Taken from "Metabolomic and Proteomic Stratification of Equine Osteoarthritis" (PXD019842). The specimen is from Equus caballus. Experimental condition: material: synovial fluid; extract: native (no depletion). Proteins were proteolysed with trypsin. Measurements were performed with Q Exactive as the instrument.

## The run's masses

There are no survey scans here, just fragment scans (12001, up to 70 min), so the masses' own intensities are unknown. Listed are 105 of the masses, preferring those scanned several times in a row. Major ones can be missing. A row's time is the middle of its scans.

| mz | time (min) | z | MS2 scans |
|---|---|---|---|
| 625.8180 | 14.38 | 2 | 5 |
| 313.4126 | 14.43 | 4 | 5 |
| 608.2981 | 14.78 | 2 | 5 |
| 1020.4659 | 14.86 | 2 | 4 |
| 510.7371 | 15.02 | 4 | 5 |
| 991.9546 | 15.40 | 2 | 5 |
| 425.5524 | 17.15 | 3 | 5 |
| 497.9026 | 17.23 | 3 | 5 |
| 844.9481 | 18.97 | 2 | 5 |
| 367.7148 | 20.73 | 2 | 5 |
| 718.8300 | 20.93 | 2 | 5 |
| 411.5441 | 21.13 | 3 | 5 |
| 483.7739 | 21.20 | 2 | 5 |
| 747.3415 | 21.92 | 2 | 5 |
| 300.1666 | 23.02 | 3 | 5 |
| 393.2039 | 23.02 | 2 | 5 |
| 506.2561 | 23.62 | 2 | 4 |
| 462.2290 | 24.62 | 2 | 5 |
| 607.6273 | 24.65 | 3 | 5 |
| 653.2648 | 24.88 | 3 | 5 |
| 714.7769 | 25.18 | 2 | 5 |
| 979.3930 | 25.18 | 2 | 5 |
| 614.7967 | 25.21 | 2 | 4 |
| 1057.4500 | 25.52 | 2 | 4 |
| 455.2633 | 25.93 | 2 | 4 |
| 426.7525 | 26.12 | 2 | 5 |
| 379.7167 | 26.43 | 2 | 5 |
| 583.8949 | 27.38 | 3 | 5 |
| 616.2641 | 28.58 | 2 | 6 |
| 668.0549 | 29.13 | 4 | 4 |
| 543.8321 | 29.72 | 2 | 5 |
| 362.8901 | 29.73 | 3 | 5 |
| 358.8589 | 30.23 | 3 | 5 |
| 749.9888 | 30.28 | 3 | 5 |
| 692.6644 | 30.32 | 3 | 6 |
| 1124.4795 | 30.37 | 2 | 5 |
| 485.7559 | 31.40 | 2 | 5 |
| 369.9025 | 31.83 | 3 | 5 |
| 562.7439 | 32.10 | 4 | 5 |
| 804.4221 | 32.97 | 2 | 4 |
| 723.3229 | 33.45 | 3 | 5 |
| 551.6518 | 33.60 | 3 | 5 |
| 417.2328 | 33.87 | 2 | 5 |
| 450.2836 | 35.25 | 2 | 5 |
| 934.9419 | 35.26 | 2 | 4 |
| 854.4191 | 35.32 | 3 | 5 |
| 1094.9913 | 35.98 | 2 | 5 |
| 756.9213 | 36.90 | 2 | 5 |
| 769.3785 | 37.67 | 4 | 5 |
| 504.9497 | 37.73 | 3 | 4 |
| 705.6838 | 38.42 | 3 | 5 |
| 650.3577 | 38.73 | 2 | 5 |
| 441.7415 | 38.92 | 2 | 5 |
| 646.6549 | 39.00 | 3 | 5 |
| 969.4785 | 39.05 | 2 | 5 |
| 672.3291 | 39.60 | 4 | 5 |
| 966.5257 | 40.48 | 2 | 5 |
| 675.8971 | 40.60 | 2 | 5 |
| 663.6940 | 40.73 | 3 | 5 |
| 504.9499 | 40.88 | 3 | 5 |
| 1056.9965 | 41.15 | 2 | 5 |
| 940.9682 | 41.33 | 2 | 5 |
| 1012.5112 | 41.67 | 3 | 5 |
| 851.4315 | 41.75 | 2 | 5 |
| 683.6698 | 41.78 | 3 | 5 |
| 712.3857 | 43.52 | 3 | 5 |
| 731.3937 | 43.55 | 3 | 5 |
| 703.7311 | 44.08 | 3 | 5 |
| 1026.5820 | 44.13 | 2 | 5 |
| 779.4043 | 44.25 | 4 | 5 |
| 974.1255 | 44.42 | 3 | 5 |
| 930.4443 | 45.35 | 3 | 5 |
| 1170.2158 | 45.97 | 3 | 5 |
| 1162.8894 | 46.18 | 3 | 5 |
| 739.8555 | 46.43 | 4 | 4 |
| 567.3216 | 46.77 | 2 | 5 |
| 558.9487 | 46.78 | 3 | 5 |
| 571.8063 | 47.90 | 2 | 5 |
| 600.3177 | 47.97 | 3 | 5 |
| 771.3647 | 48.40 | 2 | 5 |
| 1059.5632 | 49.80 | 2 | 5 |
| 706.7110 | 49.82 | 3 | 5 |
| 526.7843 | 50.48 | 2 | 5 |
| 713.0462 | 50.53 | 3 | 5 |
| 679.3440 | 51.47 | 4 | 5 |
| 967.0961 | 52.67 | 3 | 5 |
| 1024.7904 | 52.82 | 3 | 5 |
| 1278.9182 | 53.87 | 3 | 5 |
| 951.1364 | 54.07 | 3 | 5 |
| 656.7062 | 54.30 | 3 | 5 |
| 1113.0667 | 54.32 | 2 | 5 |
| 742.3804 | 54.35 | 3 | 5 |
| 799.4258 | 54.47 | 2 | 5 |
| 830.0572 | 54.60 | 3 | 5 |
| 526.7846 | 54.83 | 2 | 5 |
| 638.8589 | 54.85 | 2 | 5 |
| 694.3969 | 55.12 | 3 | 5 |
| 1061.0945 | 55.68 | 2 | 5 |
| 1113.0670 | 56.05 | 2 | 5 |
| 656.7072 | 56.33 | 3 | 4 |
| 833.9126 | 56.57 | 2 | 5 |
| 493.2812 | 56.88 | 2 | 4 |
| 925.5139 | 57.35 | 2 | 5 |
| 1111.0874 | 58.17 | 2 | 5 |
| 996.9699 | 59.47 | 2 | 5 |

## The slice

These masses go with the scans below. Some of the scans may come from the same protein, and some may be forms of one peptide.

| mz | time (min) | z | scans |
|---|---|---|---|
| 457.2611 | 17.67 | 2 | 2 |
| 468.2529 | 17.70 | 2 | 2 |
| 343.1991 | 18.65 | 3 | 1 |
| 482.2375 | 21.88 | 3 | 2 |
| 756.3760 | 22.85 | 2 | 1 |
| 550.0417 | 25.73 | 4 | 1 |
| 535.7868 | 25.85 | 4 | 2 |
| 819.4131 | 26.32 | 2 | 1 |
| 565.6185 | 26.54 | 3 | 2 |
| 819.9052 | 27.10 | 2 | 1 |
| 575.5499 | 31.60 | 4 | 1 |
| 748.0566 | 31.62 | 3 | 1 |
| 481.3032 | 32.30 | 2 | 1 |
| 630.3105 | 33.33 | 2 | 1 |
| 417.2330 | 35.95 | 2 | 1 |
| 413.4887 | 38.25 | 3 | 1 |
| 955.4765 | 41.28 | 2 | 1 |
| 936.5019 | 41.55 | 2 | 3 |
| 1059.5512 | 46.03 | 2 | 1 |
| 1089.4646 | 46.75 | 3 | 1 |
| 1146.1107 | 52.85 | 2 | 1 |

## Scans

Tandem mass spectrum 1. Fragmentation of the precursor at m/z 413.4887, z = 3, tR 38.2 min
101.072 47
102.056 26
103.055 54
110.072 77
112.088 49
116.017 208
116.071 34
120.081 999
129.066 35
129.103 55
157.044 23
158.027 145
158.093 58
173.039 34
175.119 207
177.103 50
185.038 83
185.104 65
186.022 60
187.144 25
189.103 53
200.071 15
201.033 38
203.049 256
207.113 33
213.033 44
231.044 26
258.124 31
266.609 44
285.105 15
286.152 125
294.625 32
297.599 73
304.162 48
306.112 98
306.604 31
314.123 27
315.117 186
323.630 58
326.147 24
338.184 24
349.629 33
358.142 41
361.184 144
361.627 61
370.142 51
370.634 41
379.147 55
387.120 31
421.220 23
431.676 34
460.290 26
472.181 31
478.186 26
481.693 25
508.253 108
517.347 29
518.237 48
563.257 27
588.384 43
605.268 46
Assigned peaks: -
Shortlist: no peptide assigned

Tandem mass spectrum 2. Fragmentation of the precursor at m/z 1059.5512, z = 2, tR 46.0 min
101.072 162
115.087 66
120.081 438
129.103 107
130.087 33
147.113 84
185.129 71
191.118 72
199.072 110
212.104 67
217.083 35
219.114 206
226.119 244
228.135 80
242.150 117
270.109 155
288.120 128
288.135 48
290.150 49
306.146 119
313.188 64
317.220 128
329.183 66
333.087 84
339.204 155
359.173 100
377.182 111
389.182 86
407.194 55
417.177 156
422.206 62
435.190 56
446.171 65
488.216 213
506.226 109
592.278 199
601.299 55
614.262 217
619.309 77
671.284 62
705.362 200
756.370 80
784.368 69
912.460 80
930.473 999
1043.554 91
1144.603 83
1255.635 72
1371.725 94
Assigned peaks:
147.113  y1 +K
317.220  y3 +GL
592.278  y5 +C[Carbamidomethyl]D
705.362  y6 +I
930.473  y8 +PQ
1043.554  y9 +I
1144.603  y10 +T
1371.725  y12 +VQ
217.083  b2 +ES
288.120  b3 +A
435.190  b4 +F
506.226  b5 +A
619.309  b6 +L
129.103  y1-H2O
130.087  y1-NH3
912.460  y8-H2O
1255.635  y11-NH3
199.072  b2-H2O
270.109  b3-H2O
417.177  b4-H2O
488.216  b5-H2O
601.299  b6-H2O
407.194  a4
185.129  int. AL
191.118  int. AF-CO
219.114  int. AF
226.119  int. PQ
228.135  int. QV
242.150  int. LQ
288.135  int. SAF-H2O
290.150  int. AFA
306.146  int. SAF
313.188  int. ALQ
329.183  int. VQT
333.087  int. C[Carbamidomethyl]DG
339.204  int. IPQ
377.182  int. SAFA
446.171  int. IC[Carbamidomethyl]DG
614.262  int. PQIC[Carbamidomethyl]D
671.284  int. PQIC[Carbamidomethyl]DG
101.072  immonium Q
120.081  immonium F
Shortlist:
* ESAFALQVQTIPQIC[Carbamidomethyl]DGLK - secure
Protein: Alpha-2-macroglobulin (A2M, F6QAD8)

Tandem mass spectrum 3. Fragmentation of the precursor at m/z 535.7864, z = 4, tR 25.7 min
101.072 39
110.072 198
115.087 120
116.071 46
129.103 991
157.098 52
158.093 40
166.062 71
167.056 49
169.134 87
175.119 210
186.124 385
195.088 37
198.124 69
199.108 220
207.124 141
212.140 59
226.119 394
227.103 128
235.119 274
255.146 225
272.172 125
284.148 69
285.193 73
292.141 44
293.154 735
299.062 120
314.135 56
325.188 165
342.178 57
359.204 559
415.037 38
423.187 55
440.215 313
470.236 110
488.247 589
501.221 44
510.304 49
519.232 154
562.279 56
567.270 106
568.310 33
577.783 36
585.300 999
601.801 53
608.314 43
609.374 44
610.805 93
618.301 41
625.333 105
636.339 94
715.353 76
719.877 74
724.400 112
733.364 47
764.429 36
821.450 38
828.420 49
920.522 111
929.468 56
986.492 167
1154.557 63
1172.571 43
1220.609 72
Assigned peaks:
175.119  y1 +R
272.172  y2 +P
359.204  y3 +S
488.247  y4 +E
585.300  y5 +P
293.154  y5 2+
828.420  y8 +GSV
929.468  y9 +T
986.492  y10 +G
562.279  y11 2+ +H
1220.609  y12 +P
610.805  y12 2+
157.098  b2 +VG
285.193  b3 +K
510.304  b5 +PQ
609.374  b6 +V
724.400  b7 +D
821.450  b8 +P
920.522  b9 +V
158.093  y1-NH3
255.146  y2-NH3
342.178  y3-NH3
470.236  y4-H2O
284.148  y5-H2O 2+
601.801  y12-H2O 2+
719.877  b15-H2O 2+
129.103  a2
186.124  int. GK
195.088  int. HG
198.124  int. PQ-CO
199.108  int. PE-CO
207.124  int. PH-CO
226.119  int. PQ
227.103  int. PE
235.119  int. PH
292.141  int. PHG
314.135  int. PES
325.188  int. PQV
440.215  int. PQVD
636.339  int. PQVDPV
101.072  immonium Q
110.072  immonium H
Shortlist:
* VGKPQVDPVPHGTGSVPESPR - secure
Protein: Fibrinogen alpha chain (FGA, A0A3Q2HTG2)

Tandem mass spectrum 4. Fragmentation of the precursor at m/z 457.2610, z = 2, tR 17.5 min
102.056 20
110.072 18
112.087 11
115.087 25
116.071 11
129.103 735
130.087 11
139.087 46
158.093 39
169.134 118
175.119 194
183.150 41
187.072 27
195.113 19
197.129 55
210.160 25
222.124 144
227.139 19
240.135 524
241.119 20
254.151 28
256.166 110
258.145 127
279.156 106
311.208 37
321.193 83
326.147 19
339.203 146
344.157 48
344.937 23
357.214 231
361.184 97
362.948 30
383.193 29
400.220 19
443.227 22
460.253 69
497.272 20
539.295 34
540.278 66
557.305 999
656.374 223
Assigned peaks:
175.119  y1 +R
361.184  y3 +GE
460.253  y4 +V
557.305  y5 +P
279.156  y5 2+
656.374  y6 +V
258.145  b2 +EK
357.214  b3 +V
158.093  y1-NH3
344.157  y3-NH3
443.227  y4-NH3
539.295  y5-H2O
540.278  y5-NH3
240.135  b2-H2O
241.119  b2-NH3
339.203  b3-H2O
102.056  a1
169.134  int. VP-CO
187.072  int. GE
197.129  int. VP
254.151  int. PVG
383.193  int. PVGE
112.087  immonium R-NH3
Shortlist:
* EKVPVGER - secure
Protein: Haptoglobin (LOC100067869, F6XWM5)

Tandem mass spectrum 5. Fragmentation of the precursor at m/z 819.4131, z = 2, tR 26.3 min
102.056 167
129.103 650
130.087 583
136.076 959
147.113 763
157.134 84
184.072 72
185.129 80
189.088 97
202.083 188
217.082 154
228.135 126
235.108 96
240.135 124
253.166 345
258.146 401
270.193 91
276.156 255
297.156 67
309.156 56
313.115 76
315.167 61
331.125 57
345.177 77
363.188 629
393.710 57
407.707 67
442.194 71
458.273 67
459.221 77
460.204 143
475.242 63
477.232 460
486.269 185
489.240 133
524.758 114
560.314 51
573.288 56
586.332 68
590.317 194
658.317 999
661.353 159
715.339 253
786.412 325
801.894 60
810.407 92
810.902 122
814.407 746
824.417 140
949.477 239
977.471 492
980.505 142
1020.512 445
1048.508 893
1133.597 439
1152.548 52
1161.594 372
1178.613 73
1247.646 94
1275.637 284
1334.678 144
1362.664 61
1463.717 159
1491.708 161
Assigned peaks:
147.113  y1 +K
276.156  y2 +E
363.188  y3 +S
477.232  y4 +N
590.317  y5 +L
661.353  y6 +A
824.417  y7 +Y
980.505  y9 +GV
1152.548  y11 +GD
270.193  b2 +LR
486.269  b4 +SE
658.317  b6 +GD
715.339  b7 +G
814.407  b8 +V
407.707  b8 2+
977.471  b9 +Y
489.240  b9 2+
1048.508  b10 +A
524.758  b10 2+
1161.594  b11 +L
1275.637  b12 +N
1362.664  b13 +S
1491.708  b14 +E
129.103  y1-H2O
130.087  y1-NH3
258.146  y2-H2O
345.177  y3-H2O
459.221  y4-H2O
460.204  y4-NH3
573.288  y5-NH3
253.166  b2-NH3
458.273  a4
786.412  a8
949.477  a9
1020.512  a10
1133.597  a11
1247.646  a12
1334.678  a13
1463.717  a14
810.407  p-H2O 2+
810.902  p-NH3 2+
157.134  int. AL-CO
184.072  int. NS-H2O
185.129  int. AL
189.088  int. SE-CO
202.083  int. NS
217.082  int. SE
228.135  int. LN
235.108  int. YA
297.156  int. LNS-H2O
313.115  int. NSE-H2O
315.167  int. LNS
331.125  int. NSE
102.056  immonium E
136.076  immonium Y
Shortlist:
* LRSEGDGVYALNSEK - secure
Protein: Haptoglobin (LOC100067869, F6XWM5)

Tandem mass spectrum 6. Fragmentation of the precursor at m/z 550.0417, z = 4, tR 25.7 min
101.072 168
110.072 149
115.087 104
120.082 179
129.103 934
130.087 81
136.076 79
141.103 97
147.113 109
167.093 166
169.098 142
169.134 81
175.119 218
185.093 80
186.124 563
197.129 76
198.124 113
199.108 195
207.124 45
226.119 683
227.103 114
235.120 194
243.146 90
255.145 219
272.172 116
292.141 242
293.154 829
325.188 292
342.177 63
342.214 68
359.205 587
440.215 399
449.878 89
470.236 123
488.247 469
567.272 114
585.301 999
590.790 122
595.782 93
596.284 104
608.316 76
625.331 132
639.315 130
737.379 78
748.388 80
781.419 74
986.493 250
Assigned peaks:
175.119  y1 +R
272.172  y2 +P
359.205  y3 +S
488.247  y4 +E
585.301  y5 +P
293.154  y5 2+
986.493  y10
590.790  y11 2+ +H[Carbamidomethyl]
639.315  y12 2+ +P
737.379  y14 2+ +PV
255.145  y2-NH3
342.177  y3-NH3
470.236  y4-H2O
748.388  b15-H2O 2+
129.103  a2
169.134  int. PV-CO
185.093  int. SP
186.124  int. GK
197.129  int. PV
198.124  int. PQ-CO
199.108  int. PE-CO
226.119  int. PQ
227.103  int. PE
292.141  int. PH[Carbamidomethyl]
325.188  int. PQV
440.215  int. PQVD
101.072  immonium Q
110.072  immonium H
Shortlist:
* VGKPQVDPVPH[Carbamidomethyl]GTGSVPESPR - outside chance
* [Carbamidomethyl]-VGKPQVDPVPHGTGSVPESPR - outside chance
Protein: Fibrinogen alpha chain (FGA, A0A3Q2HTG2), if the peptide is right

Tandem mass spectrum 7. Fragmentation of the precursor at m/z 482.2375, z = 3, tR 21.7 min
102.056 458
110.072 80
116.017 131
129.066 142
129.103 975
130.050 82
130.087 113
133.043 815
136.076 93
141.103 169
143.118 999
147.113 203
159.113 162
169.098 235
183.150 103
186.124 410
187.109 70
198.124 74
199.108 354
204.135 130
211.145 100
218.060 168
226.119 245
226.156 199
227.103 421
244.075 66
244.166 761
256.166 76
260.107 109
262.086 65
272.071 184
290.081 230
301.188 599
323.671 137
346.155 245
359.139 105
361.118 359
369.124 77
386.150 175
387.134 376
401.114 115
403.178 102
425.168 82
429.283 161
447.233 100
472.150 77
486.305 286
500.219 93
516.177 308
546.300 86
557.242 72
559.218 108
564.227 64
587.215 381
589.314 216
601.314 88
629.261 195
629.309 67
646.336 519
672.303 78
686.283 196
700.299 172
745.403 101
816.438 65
Assigned peaks: -
Shortlist: unknown

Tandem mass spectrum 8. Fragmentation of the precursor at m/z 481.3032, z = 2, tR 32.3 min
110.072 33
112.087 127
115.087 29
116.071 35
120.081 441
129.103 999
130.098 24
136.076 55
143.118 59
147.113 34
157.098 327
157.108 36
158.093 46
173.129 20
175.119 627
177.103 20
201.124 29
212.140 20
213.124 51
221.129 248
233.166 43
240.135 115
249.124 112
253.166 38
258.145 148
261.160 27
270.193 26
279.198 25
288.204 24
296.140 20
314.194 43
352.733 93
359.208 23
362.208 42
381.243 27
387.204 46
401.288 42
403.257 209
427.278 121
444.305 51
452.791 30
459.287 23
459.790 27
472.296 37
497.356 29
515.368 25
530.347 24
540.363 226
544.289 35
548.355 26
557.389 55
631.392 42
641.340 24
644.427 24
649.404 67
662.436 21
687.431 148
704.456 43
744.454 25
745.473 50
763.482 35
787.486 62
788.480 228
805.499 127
Assigned peaks:
175.119  y1 +R
444.305  y3 +LR
557.389  y4 +L
279.198  y4 2+
704.456  y5 +F
352.733  y5 2+
805.499  y6 +T
403.257  y6 2+
452.791  y7 2+ +V
157.098  b2 +GV
258.145  b3 +T
787.486  b7
157.108  y1-H2O
158.093  y1-NH3
314.194  y2-NH3
427.278  y3-NH3
540.363  y4-NH3
687.431  y5-NH3
788.480  y6-NH3
240.135  b3-H2O
387.204  b4-H2O
129.103  a2
472.296  p-H2O 2+
173.129  int. VT-CO
201.124  int. VT
221.129  int. TF-CO
233.166  int. FL-CO
249.124  int. TF
261.160  int. FL
270.193  int. LR
362.208  int. TFL
530.347  int. FLLR
112.087  immonium R-NH3
120.081  immonium F
Shortlist:
* GVTFLLRR - secure
Protein: Alpha-1-B glycoprotein (A1BG, F6VJR6)

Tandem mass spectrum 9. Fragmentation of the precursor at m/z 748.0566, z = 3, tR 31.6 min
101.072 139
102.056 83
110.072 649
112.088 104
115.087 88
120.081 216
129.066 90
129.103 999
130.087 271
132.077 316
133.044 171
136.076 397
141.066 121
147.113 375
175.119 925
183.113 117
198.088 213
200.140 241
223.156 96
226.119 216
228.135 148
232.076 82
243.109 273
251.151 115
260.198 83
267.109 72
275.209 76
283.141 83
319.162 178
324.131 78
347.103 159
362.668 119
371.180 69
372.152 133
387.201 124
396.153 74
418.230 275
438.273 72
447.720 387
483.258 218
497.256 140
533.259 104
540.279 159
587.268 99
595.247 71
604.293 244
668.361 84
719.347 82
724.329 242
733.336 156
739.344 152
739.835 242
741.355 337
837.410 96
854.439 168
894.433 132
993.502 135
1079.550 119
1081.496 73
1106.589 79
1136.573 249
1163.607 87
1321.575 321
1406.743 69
Assigned peaks:
147.113  y1 +K
319.162  y3 +GD
418.230  y4 +V
533.259  y5 +D
604.293  y6 +A
741.355  y7 +H
371.180  y7 2+
854.439  y8 +L
1079.550  y10 +PQ
540.279  y10 2+
1136.573  y11 +G
200.140  b2 +KA
587.268  b5 +EEE
724.329  b6 +H
362.668  b6 2+
837.410  b7 +L
894.433  b8 +G
447.720  b8 2+
993.502  b9 +V
497.256  b9 2+
1106.589  b10 +L
1163.607  b11 +G
129.103  y1-H2O
130.087  y1-NH3
183.113  b2-NH3
223.156  int. HL-CO
226.119  int. PQ
251.151  int. HL
267.109  int. EH
283.141  int. GPQ
324.131  int. HAD
396.153  int. EEH
101.072  immonium Q
102.056  immonium E
110.072  immonium H
Shortlist:
* KAEEEHLGVLGPQLHADVGDK - secure
Protein: Ceruloplasmin (CP, F6PQ46)

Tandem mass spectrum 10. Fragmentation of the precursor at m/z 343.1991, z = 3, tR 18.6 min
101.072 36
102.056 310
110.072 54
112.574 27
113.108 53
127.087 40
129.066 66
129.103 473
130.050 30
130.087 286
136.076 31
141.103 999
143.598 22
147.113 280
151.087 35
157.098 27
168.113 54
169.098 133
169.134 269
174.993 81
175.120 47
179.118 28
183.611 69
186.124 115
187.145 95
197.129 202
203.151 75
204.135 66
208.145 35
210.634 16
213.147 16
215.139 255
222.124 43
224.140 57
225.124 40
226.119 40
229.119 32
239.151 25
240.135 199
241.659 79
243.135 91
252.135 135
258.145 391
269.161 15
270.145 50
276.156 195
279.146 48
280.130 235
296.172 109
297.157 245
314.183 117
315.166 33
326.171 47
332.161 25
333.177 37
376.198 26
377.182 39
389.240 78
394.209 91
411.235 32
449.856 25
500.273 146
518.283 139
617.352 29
Assigned peaks:
147.113  y1 +K
276.156  y2 +E
389.240  y3 +I
518.283  y4 +E
617.352  y5 +V
186.124  b1 +[Carbamidomethyl]-K
314.183  b2 +Q
411.235  b3 +P
129.103  y1-H2O
130.087  y1-NH3
258.145  y2-H2O
500.273  y4-H2O
296.172  b2-H2O
297.157  b2-NH3
394.209  b3-NH3
326.171  int. PVE
101.072  immonium Q
102.056  immonium E
Shortlist:
* [Carbamidomethyl]-KQPVEIEK - favoured
* K[Carbamidomethyl]QPVEIEK - outside chance
Protein: Haptoglobin (LOC100067869, F6XWM5)

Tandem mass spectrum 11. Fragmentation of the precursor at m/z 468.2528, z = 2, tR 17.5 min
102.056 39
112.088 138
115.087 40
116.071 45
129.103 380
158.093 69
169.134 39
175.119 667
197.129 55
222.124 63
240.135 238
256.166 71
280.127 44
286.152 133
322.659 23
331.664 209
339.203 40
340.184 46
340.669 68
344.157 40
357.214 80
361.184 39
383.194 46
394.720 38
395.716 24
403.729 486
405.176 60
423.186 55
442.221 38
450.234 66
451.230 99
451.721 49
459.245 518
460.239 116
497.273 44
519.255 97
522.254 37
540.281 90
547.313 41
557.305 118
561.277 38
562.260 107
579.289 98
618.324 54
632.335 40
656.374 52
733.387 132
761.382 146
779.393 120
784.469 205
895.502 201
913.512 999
Compared with scan 4, this peptide measures about 21.98 Da heavier. Recurring here: scan 4's y1, y3, y5 and y6. Shifted by that mass: that scan's b2 to 280.127.
Assigned peaks:
175.119  y1 +R
361.184  y3 +GE
557.305  y5 +PV
656.374  y6 +V
784.469  y7 +K
280.127  b2 +E[Cation:Na]K
632.335  b6
761.382  b7 +E
158.093  y1-NH3
286.152  y2-H2O
344.157  y3-NH3
540.281  y5-NH3
733.387  a7
459.245  p-H2O 2+
383.194  int. PVGE
102.056  immonium E
112.088  immonium R-NH3
Shortlist:
* EKVPVGER + a sodium ion in place of a proton (+21.982 Da) (site open) - probable
Protein: Haptoglobin (LOC100067869, F6XWM5)

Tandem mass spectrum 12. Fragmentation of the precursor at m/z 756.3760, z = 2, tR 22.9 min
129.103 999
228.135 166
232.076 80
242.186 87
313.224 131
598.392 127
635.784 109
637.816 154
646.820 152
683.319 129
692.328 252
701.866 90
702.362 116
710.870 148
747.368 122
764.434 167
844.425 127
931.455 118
Assigned peaks:
635.784  y10 2+
692.328  y11 2+ +L
242.186  b2 +KL
683.319  b11 2+
129.103  y1-H2O
747.368  p-H2O 2+
Shortlist:
* KLVQDIQEEMEK plus a sodium ion in place of a proton (+21.982 Da), site not determined - uncertain
Protein: Coiled-coil domain containing 175 (CCDC175, F7B1X7), if the peptide is right

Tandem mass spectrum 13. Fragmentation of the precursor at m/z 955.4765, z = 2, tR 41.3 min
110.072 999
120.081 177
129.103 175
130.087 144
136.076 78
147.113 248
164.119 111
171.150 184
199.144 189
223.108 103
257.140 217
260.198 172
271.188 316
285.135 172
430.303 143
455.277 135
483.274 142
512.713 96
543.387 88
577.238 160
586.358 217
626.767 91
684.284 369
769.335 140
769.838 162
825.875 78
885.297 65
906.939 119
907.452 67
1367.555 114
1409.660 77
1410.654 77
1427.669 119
Assigned peaks:
147.113  y1 +K
260.198  y2 +I
430.303  y4 +GL
543.387  y5 +I
1427.669  y12
199.144  b2 +VV
483.274  b4 +FH
512.713  b8 2+
577.238  b9 2+ +E
626.767  b10 2+ +V
1367.555  b11 +D
684.284  b11 2+
769.335  b13 2+ +IG
825.875  b14 2+ +L
129.103  y1-H2O
130.087  y1-NH3
1409.660  y12-H2O
1410.654  y12-NH3
171.150  a2
455.277  a4
257.140  int. FH-CO
285.135  int. FH
110.072  immonium H
120.081  immonium F
136.076  immonium Y
769.838  b13 2+ isotope
Shortlist:
* VVFHPDYQEVDIGLIK, carrying a calcium ion in place of two protons (+37.947 Da) at an undetermined site - probable
Protein: Haptoglobin (LOC100067869, F6XWM5)

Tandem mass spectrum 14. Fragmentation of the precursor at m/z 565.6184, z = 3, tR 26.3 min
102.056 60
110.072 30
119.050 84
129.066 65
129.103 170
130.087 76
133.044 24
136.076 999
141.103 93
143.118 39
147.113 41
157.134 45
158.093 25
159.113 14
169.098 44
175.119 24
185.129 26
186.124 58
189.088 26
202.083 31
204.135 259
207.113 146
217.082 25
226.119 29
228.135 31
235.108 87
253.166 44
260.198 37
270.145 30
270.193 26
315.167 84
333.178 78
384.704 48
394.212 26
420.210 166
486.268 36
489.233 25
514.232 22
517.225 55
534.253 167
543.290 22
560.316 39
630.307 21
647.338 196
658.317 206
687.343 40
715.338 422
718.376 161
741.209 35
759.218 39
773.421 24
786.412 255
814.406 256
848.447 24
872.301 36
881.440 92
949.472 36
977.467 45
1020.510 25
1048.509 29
Compared with scan 5, this peptide measures about 57.02 Da heavier. Shared peaks include scan 5's b2, b4, b6, b7, b8, b9, b10 and y1. Moved by the same mass: that scan's y2 to 333.178, y3 to 420.210, y4 to 534.253, y5 to 647.338, y6 to 718.376.
Assigned peaks:
147.113  y1 +K
333.178  y2 +E[Carbamidomethyl]
420.210  y3 +S
534.253  y4 +N
647.338  y5 +L
718.376  y6 +A
881.440  y7 +Y
270.193  b2 +LR
486.268  b4 +SE
543.290  b5 +G
658.317  b6 +D
715.338  b7 +G
814.406  b8 +V
977.467  b9 +Y
1048.509  b10 +A
129.103  y1-H2O
130.087  y1-NH3
315.167  y2-H2O
517.225  y4-NH3
630.307  y5-NH3
1020.510  y9-NH3
253.166  b2-NH3
687.343  a7
786.412  a8
949.472  a9
157.134  int. AL-CO
185.129  int. AL
189.088  int. SE-CO
202.083  int. NS
207.113  int. YA-CO
217.082  int. SE
228.135  int. LN
235.108  int. YA
102.056  immonium E
136.076  immonium Y
Shortlist:
* LRSEGDGVYALNSE[Carbamidomethyl]K - favoured
Protein: Haptoglobin (LOC100067869, F6XWM5), if the peptide is right

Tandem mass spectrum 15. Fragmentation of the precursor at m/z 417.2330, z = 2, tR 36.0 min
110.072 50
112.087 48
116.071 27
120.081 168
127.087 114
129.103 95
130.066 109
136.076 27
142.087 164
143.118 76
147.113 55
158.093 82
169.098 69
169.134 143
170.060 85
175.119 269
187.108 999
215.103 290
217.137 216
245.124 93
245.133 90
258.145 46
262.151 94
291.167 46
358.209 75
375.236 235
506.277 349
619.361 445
Assigned peaks:
175.119  y1 +R
262.151  y2 +S
375.236  y3 +I
506.277  y4 +M
619.361  y5 +L
215.103  b2 +DV
158.093  y1-NH3
245.124  y2-NH3
358.209  y3-NH3
187.108  a2
217.137  int. LM-CO
245.133  int. LM
112.087  immonium R-NH3
Shortlist:
* DVLMISR - secure
Protein: Immunoglobulin heavy constant mu (IGHM, A0A5F5PLA4)

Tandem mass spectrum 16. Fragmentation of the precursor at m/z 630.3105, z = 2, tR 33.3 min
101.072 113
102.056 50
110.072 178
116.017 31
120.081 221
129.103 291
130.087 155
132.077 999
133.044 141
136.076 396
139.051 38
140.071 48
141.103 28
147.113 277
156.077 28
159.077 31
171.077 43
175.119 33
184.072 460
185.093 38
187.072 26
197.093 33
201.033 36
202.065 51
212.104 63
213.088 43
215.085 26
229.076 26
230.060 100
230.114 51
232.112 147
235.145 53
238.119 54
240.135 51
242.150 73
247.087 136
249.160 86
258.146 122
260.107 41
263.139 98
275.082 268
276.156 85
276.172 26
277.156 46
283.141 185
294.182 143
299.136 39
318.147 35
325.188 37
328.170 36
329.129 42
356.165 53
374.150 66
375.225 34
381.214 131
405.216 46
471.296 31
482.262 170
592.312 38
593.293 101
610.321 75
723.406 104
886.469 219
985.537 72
Assigned peaks:
147.113  y1 +K
294.182  y2 +F
381.214  y3 +S
482.262  y4 +T
610.321  y5 +Q
723.406  y6 +L
886.469  y7 +Y
985.537  y8 +V
275.082  b2 +[Carbamidomethyl]-GC[Carbamidomethyl]
374.150  b3 +V
129.103  y1-H2O
130.087  y1-NH3
276.172  y2-H2O
277.156  y2-NH3
592.312  y5-H2O
593.293  y5-NH3
247.087  a2
405.216  int. YLQ
101.072  immonium Q
120.081  immonium F
133.044  immonium C(cam)
136.076  immonium Y
Shortlist:
* [Carbamidomethyl]-GC[Carbamidomethyl]VYLQTSFK - probable
Protein: Alpha-2-macroglobulin (A2M, F6RI47)

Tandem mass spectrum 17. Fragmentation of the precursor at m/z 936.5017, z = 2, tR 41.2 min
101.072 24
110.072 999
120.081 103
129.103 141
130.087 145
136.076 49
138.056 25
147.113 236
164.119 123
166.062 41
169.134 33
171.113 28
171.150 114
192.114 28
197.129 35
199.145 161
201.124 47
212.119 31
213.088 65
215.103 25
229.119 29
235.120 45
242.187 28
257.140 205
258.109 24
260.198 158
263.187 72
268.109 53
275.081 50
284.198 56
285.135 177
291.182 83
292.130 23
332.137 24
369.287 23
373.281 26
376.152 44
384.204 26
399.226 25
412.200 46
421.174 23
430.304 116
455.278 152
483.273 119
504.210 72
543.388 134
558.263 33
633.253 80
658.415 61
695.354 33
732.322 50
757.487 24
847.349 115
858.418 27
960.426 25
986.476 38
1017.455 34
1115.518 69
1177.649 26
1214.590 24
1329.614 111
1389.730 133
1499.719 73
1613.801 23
Compared with scan 13, the neutral mass is about 37.95 Da lighter. The peaks in common include that scan's b2, b4, y1, y2, y4 and y5. Shifted by that mass, divided by the ion's charge: scan 13's b9 2+ to 558.263, b11 to 1329.614, y12 to 1389.730.
Assigned peaks:
147.113  y1 +K
260.198  y2 +I
373.281  y3 +L
430.304  y4 +G
543.388  y5 +I
658.415  y6 +D
757.487  y7 +V
1177.649  y10 +YQE
1389.730  y12 +PD
199.145  b2 +VV
483.273  b4 +FH
695.354  b6 +PD
858.418  b7 +Y
986.476  b8 +Q
1115.518  b9 +E
558.263  b9 2+
1214.590  b10 +V
1329.614  b11 +D
1499.719  b13 +IG
129.103  y1-H2O
130.087  y1-NH3
242.187  y2-H2O
171.150  a2
455.278  a4
171.113  int. IG
201.124  int. EV-CO
213.088  int. PD
215.103  int. VD
229.119  int. EV
235.120  int. HP
257.140  int. FH-CO
258.109  int. QE
284.198  int. IGL
285.135  int. FH
292.130  int. YQ
376.152  int. PDY
384.204  int. VFH
399.226  int. DIGL
421.174  int. YQE
504.210  int. PDYQ
633.253  int. PDYQE
732.322  int. PDYQEV
101.072  immonium Q
110.072  immonium H
120.081  immonium F
136.076  immonium Y
Shortlist:
* VVFHPDYQEVDIGLIK - secure
Protein: Haptoglobin (LOC100067869, F6XWM5)

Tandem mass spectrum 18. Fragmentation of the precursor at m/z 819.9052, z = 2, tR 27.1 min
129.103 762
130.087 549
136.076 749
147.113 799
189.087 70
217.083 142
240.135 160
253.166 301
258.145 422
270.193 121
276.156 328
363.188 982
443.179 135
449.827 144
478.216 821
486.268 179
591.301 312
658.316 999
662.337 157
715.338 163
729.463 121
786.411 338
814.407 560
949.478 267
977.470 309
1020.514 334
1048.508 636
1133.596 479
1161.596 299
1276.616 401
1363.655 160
Compared with scan 5, this peptide measures about 0.98 Da heavier. The peaks in common include that scan's b7, b8, b9, b10, b11, y1, y2 and y3. Shifted by that mass: that scan's b12 to 1276.616, b13 to 1363.655, y4 to 478.216, y5 to 591.301, y6 to 662.337.
Assigned peaks:
147.113  y1 +K
276.156  y2 +E
363.188  y3 +S
478.216  y4 +N[Deamidated]
591.301  y5 +L
662.337  y6 +A
270.193  b2 +LR
486.268  b4 +SE
658.316  b6 +GD
715.338  b7 +G
814.407  b8 +V
977.470  b9 +Y
1048.508  b10 +A
1161.596  b11 +L
1276.616  b12 +N[Deamidated]
1363.655  b13 +S
129.103  y1-H2O
130.087  y1-NH3
258.145  y2-H2O
253.166  b2-NH3
786.411  a8
949.478  a9
1020.514  a10
1133.596  a11
189.087  int. SE-CO
217.083  int. SE
136.076  immonium Y
Shortlist:
* LRSEGDGVYALN[Deamidated]SEK - secure
Protein: Haptoglobin (LOC100067869, F6XWM5)

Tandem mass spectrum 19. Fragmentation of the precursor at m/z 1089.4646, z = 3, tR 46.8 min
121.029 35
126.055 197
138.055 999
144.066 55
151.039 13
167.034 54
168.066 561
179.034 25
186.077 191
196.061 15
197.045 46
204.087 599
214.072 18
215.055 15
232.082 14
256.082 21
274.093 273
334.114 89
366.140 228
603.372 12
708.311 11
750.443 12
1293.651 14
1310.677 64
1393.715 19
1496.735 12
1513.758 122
Assigned peaks:
603.372  y5
750.443  y6 +F
708.311  b6
138.055  oxonium HexNAc fragment
144.066  oxonium HexNAc fragment
168.066  oxonium HexNAc-2H2O
186.077  oxonium HexNAc-H2O
204.087  oxonium HexNAc
366.140  oxonium HexHexNAc
1310.677  Y0
1513.758  Y1
Shortlist:
* NANFNFTELLK with an N-glycan of about 1956 Da, composition not settled - probable
Protein: Haptoglobin (LOC100067869, F6XWM5)

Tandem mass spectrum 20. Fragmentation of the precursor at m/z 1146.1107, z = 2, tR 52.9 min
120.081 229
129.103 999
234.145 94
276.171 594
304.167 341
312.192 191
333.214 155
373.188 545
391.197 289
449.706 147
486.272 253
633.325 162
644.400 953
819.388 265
Assigned peaks:
234.145  y2 +SK
333.214  y3 +V
644.400  y6 +PLT
304.167  b2 +[Carbamidomethyl]-VF
391.197  b3 +S
633.325  b5 +LE
819.388  b7 +AD
373.188  b3-H2O
486.272  b4-H2O
129.103  a1
276.171  a2
312.192  int. PLT
120.081  immonium F
Shortlist:
* [Carbamidomethyl]-VFSLEADLSGITEEVPLTVSK - uncertain
Protein: Serpin domain-containing protein (A0A9L0RRV2), if the peptide is right

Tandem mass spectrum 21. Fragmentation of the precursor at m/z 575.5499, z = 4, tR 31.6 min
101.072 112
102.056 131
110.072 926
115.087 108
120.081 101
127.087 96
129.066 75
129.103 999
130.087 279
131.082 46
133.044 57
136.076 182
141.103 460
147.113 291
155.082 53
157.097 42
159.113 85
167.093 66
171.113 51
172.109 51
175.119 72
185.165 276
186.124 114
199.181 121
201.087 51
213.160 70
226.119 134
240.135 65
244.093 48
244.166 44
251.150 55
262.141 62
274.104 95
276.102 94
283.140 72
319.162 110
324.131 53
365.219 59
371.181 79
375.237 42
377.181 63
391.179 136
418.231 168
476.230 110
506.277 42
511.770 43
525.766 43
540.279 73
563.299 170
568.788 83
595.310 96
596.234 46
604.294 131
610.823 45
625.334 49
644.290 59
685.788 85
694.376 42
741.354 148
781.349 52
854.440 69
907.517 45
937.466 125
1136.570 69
Against scan 9, the neutral mass is about 57.02 Da heavier. The peaks in common include that scan's y3, y4, y6, y7, y7 2+, y8, y10 2+ and y11. Shifted by that mass, divided by the ion's charge: scan 9's b5 to 644.290, b6 to 781.349, b6 2+ to 391.179, b8 2+ to 476.230, b9 2+ to 525.766.
Assigned peaks:
147.113  y1 +K
262.141  y2 +D
319.162  y3 +G
418.231  y4 +V
604.294  y6 +AD
741.354  y7 +H
371.181  y7 2+
854.440  y8 +L
540.279  y10 2+ +PQ
1136.570  y11 +G
568.788  y11 2+
625.334  y12 2+ +L
186.124  b1 +[Carbamidomethyl]-K
644.290  b5
781.349  b6 +H
391.179  b6 2+
476.230  b8 2+ +LG
525.766  b9 2+ +V
610.823  b11 2+ +LG
129.103  y1-H2O
130.087  y1-NH3
694.376  y14-H2O 2+
240.135  b2-NH3
127.087  int. GP-CO
155.082  int. GP
157.097  int. GV
171.113  int. LG
185.165  int. VL-CO
201.087  int. AE
213.160  int. VL
226.119  int. PQ
251.150  int. HL
283.140  int. GPQ
324.131  int. HAD
101.072  immonium Q
102.056  immonium E
110.072  immonium H
Shortlist:
* [Carbamidomethyl]-KAEEEHLGVLGPQLHADVGDK - uncertain
* K[Carbamidomethyl]AEEEHLGVLGPQLHADVGDK - outside chance
Protein: Ceruloplasmin (CP, F6PQ46), if the peptide is right

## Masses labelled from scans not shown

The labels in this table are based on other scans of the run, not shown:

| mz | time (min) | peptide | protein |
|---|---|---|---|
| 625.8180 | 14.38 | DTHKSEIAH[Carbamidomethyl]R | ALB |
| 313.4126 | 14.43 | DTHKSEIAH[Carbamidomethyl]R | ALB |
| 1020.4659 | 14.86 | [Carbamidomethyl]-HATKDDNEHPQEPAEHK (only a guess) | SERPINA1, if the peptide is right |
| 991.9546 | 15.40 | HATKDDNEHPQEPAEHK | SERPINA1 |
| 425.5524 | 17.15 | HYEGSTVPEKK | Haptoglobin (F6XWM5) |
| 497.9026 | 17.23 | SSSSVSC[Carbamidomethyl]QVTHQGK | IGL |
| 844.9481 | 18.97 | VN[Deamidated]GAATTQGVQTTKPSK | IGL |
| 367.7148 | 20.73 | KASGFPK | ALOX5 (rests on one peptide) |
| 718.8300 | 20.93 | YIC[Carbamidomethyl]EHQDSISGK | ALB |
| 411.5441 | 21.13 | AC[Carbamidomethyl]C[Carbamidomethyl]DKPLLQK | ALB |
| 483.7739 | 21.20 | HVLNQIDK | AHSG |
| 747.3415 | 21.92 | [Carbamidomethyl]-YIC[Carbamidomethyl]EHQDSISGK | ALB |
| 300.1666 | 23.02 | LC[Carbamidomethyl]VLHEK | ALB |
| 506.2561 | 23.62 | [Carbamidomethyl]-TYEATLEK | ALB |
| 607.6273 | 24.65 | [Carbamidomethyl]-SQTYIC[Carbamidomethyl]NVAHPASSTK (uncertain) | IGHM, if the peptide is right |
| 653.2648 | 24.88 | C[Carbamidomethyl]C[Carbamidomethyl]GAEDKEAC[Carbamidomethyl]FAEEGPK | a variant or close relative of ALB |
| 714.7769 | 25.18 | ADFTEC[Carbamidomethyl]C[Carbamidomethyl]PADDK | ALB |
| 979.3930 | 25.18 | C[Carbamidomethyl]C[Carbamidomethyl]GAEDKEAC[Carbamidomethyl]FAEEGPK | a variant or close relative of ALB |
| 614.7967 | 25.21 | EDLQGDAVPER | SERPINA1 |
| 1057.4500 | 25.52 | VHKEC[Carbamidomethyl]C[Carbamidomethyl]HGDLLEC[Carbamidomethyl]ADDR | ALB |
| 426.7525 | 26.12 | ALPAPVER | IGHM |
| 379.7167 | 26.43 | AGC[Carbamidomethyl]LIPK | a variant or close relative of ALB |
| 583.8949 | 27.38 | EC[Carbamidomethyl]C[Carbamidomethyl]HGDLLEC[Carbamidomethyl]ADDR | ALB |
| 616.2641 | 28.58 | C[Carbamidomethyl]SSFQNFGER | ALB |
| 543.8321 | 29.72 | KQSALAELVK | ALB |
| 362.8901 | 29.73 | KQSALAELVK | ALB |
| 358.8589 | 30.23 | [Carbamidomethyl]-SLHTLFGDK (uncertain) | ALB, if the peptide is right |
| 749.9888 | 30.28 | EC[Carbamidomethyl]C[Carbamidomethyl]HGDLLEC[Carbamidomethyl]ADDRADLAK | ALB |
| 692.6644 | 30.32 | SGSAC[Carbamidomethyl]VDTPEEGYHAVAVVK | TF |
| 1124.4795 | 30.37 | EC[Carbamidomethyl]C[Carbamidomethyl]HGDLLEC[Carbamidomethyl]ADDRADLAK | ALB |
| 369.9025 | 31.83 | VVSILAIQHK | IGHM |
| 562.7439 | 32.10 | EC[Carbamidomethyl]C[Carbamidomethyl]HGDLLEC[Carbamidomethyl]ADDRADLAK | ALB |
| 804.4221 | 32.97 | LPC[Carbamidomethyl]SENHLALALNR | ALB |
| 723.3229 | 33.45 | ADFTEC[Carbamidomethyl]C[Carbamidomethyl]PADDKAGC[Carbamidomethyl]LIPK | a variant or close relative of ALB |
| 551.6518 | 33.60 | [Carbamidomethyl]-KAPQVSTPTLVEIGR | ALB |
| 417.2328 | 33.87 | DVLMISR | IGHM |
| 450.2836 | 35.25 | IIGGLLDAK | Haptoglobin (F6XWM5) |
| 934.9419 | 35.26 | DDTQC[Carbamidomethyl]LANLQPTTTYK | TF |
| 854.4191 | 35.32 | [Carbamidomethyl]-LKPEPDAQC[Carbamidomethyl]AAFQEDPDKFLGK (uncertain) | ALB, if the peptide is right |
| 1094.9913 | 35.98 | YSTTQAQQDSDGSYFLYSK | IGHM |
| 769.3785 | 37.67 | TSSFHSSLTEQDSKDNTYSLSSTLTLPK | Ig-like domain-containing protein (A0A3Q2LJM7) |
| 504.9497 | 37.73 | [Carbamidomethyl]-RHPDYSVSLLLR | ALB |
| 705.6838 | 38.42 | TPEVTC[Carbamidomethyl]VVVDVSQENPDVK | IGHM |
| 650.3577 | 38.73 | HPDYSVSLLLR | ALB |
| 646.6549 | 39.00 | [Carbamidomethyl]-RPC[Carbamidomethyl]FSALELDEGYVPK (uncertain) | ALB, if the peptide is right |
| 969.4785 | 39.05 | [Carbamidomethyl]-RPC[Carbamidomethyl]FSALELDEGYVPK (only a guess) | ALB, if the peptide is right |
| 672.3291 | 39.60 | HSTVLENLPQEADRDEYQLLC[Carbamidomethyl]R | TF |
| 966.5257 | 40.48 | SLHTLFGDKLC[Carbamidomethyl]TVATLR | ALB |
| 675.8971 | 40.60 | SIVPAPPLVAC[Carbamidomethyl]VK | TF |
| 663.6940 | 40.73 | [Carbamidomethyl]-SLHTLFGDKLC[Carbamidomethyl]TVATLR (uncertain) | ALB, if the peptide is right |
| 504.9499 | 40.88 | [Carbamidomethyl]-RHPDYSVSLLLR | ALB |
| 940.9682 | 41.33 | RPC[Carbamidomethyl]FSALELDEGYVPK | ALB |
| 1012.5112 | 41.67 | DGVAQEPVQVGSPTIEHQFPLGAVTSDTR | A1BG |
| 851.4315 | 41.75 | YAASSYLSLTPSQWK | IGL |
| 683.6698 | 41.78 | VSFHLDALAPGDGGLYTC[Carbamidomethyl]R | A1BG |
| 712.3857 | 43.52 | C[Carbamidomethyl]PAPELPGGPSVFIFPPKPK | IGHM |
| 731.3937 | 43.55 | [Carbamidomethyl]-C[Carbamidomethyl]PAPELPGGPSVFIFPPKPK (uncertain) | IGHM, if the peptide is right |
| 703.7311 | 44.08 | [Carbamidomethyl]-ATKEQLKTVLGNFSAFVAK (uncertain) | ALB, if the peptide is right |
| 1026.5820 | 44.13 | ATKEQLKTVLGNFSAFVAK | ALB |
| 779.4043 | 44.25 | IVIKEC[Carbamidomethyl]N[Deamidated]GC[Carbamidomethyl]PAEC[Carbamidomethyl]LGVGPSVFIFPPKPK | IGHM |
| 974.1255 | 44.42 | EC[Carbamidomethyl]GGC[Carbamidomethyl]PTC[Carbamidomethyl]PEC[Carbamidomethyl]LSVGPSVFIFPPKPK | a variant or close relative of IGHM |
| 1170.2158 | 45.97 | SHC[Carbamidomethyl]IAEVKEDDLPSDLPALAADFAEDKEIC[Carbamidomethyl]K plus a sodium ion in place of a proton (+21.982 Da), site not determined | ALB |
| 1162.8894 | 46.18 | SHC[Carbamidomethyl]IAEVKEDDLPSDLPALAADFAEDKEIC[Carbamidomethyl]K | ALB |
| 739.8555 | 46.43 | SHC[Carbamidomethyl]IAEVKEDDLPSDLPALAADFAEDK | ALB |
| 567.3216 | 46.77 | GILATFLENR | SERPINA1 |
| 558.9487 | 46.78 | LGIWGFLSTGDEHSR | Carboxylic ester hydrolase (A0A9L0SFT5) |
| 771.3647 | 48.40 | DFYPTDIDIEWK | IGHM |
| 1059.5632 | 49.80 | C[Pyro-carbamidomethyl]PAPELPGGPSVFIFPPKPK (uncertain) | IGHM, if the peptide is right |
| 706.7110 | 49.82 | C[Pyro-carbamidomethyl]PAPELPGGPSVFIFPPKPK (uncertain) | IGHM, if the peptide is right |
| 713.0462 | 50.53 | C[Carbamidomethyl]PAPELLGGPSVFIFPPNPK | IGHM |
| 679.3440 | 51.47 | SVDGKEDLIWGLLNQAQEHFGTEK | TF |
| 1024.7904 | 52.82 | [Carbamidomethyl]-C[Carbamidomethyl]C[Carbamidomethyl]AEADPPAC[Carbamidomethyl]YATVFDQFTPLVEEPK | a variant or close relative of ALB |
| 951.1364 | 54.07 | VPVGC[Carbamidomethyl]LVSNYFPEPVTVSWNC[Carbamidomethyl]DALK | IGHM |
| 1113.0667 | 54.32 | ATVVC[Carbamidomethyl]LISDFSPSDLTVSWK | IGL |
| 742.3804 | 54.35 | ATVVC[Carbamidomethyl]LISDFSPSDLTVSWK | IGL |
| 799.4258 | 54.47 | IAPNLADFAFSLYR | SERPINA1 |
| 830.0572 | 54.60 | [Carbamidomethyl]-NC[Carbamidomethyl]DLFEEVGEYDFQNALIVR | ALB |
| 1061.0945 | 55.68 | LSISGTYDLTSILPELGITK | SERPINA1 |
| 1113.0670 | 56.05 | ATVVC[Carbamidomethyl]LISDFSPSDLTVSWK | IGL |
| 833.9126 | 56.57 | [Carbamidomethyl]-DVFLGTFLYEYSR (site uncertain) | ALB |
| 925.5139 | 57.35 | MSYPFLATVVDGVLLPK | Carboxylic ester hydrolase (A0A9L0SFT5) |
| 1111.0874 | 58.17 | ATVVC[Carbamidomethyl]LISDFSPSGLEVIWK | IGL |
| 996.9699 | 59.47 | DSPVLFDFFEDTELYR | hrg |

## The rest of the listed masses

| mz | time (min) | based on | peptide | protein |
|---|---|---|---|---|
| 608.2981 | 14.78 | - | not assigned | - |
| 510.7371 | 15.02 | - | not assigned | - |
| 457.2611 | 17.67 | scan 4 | EKVPVGER | Haptoglobin (F6XWM5) |
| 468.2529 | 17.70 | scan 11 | EKVPVGER with a sodium ion in place of a proton (+21.982 Da); the site is not settled | Haptoglobin (F6XWM5) |
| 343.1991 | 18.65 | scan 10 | [Carbamidomethyl]-KQPVEIEK (site uncertain) | Haptoglobin (F6XWM5) |
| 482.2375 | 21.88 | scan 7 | not assigned | - |
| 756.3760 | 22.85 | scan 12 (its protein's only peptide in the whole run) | KLVQDIQEEMEK + a sodium ion in place of a proton (+21.982 Da) (site open) (only a guess) | CCDC175, if the peptide is right (rests on one peptide) |
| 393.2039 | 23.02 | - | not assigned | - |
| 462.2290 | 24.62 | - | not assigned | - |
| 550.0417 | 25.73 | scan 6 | VGKPQVDPVPH[Carbamidomethyl]GTGSVPESPR (only a guess) | FGA, if the peptide is right |
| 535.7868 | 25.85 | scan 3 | VGKPQVDPVPHGTGSVPESPR | FGA |
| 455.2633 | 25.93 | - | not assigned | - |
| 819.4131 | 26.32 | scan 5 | LRSEGDGVYALNSEK | Haptoglobin (F6XWM5) |
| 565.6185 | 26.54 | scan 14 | LRSEGDGVYALNSE[Carbamidomethyl]K (uncertain) | Haptoglobin (F6XWM5), if the peptide is right |
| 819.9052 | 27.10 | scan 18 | LRSEGDGVYALN[Deamidated]SEK | Haptoglobin (F6XWM5) |
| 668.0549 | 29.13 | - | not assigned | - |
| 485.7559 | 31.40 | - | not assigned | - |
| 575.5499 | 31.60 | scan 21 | [Carbamidomethyl]-KAEEEHLGVLGPQLHADVGDK (uncertain) | Ceruloplasmin (F6PQ46), if the peptide is right |
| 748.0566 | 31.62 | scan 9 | KAEEEHLGVLGPQLHADVGDK | Ceruloplasmin (F6PQ46) |
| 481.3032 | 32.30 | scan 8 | GVTFLLRR | A1BG |
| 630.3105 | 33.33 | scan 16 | [Carbamidomethyl]-GC[Carbamidomethyl]VYLQTSFK | A2M |
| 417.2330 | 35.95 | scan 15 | DVLMISR | IGHM |
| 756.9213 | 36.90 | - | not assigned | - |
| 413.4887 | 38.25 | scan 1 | not assigned | - |
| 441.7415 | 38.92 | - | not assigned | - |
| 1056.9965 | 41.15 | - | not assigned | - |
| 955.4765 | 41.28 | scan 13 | VVFHPDYQEVDIGLIK plus a calcium ion in place of two protons (+37.947 Da), site not determined | Haptoglobin (F6XWM5) |
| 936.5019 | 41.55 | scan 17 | VVFHPDYQEVDIGLIK | Haptoglobin (F6XWM5) |
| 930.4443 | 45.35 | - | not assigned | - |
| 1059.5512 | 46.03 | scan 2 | ESAFALQVQTIPQIC[Carbamidomethyl]DGLK | A2M |
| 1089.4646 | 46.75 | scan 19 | NANFNFTELLK with an N-glycan of about 1956 Da, composition not settled | Haptoglobin (F6XWM5) |
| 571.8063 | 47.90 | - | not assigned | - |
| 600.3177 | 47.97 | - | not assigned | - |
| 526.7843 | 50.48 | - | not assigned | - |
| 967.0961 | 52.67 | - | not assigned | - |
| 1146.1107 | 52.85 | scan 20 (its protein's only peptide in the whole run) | [Carbamidomethyl]-VFSLEADLSGITEEVPLTVSK (only a guess) | Serpin domain-containing protein (A0A9L0RRV2), if the peptide is right (rests on one peptide) |
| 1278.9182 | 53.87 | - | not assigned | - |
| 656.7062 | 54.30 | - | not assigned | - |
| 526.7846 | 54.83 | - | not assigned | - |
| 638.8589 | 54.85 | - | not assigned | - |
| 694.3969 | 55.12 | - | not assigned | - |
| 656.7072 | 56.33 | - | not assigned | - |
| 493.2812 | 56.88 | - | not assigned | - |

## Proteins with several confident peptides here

- Scans 4, 5, 10, 11, 13, 17, 18 and 19: 5 peptides of Haptoglobin (LOC100067869, F6XWM5). These scans cover residues 77-91, 188-211, 214-221 and 247-257 of its 366 residues. Scan 14 may belong here too.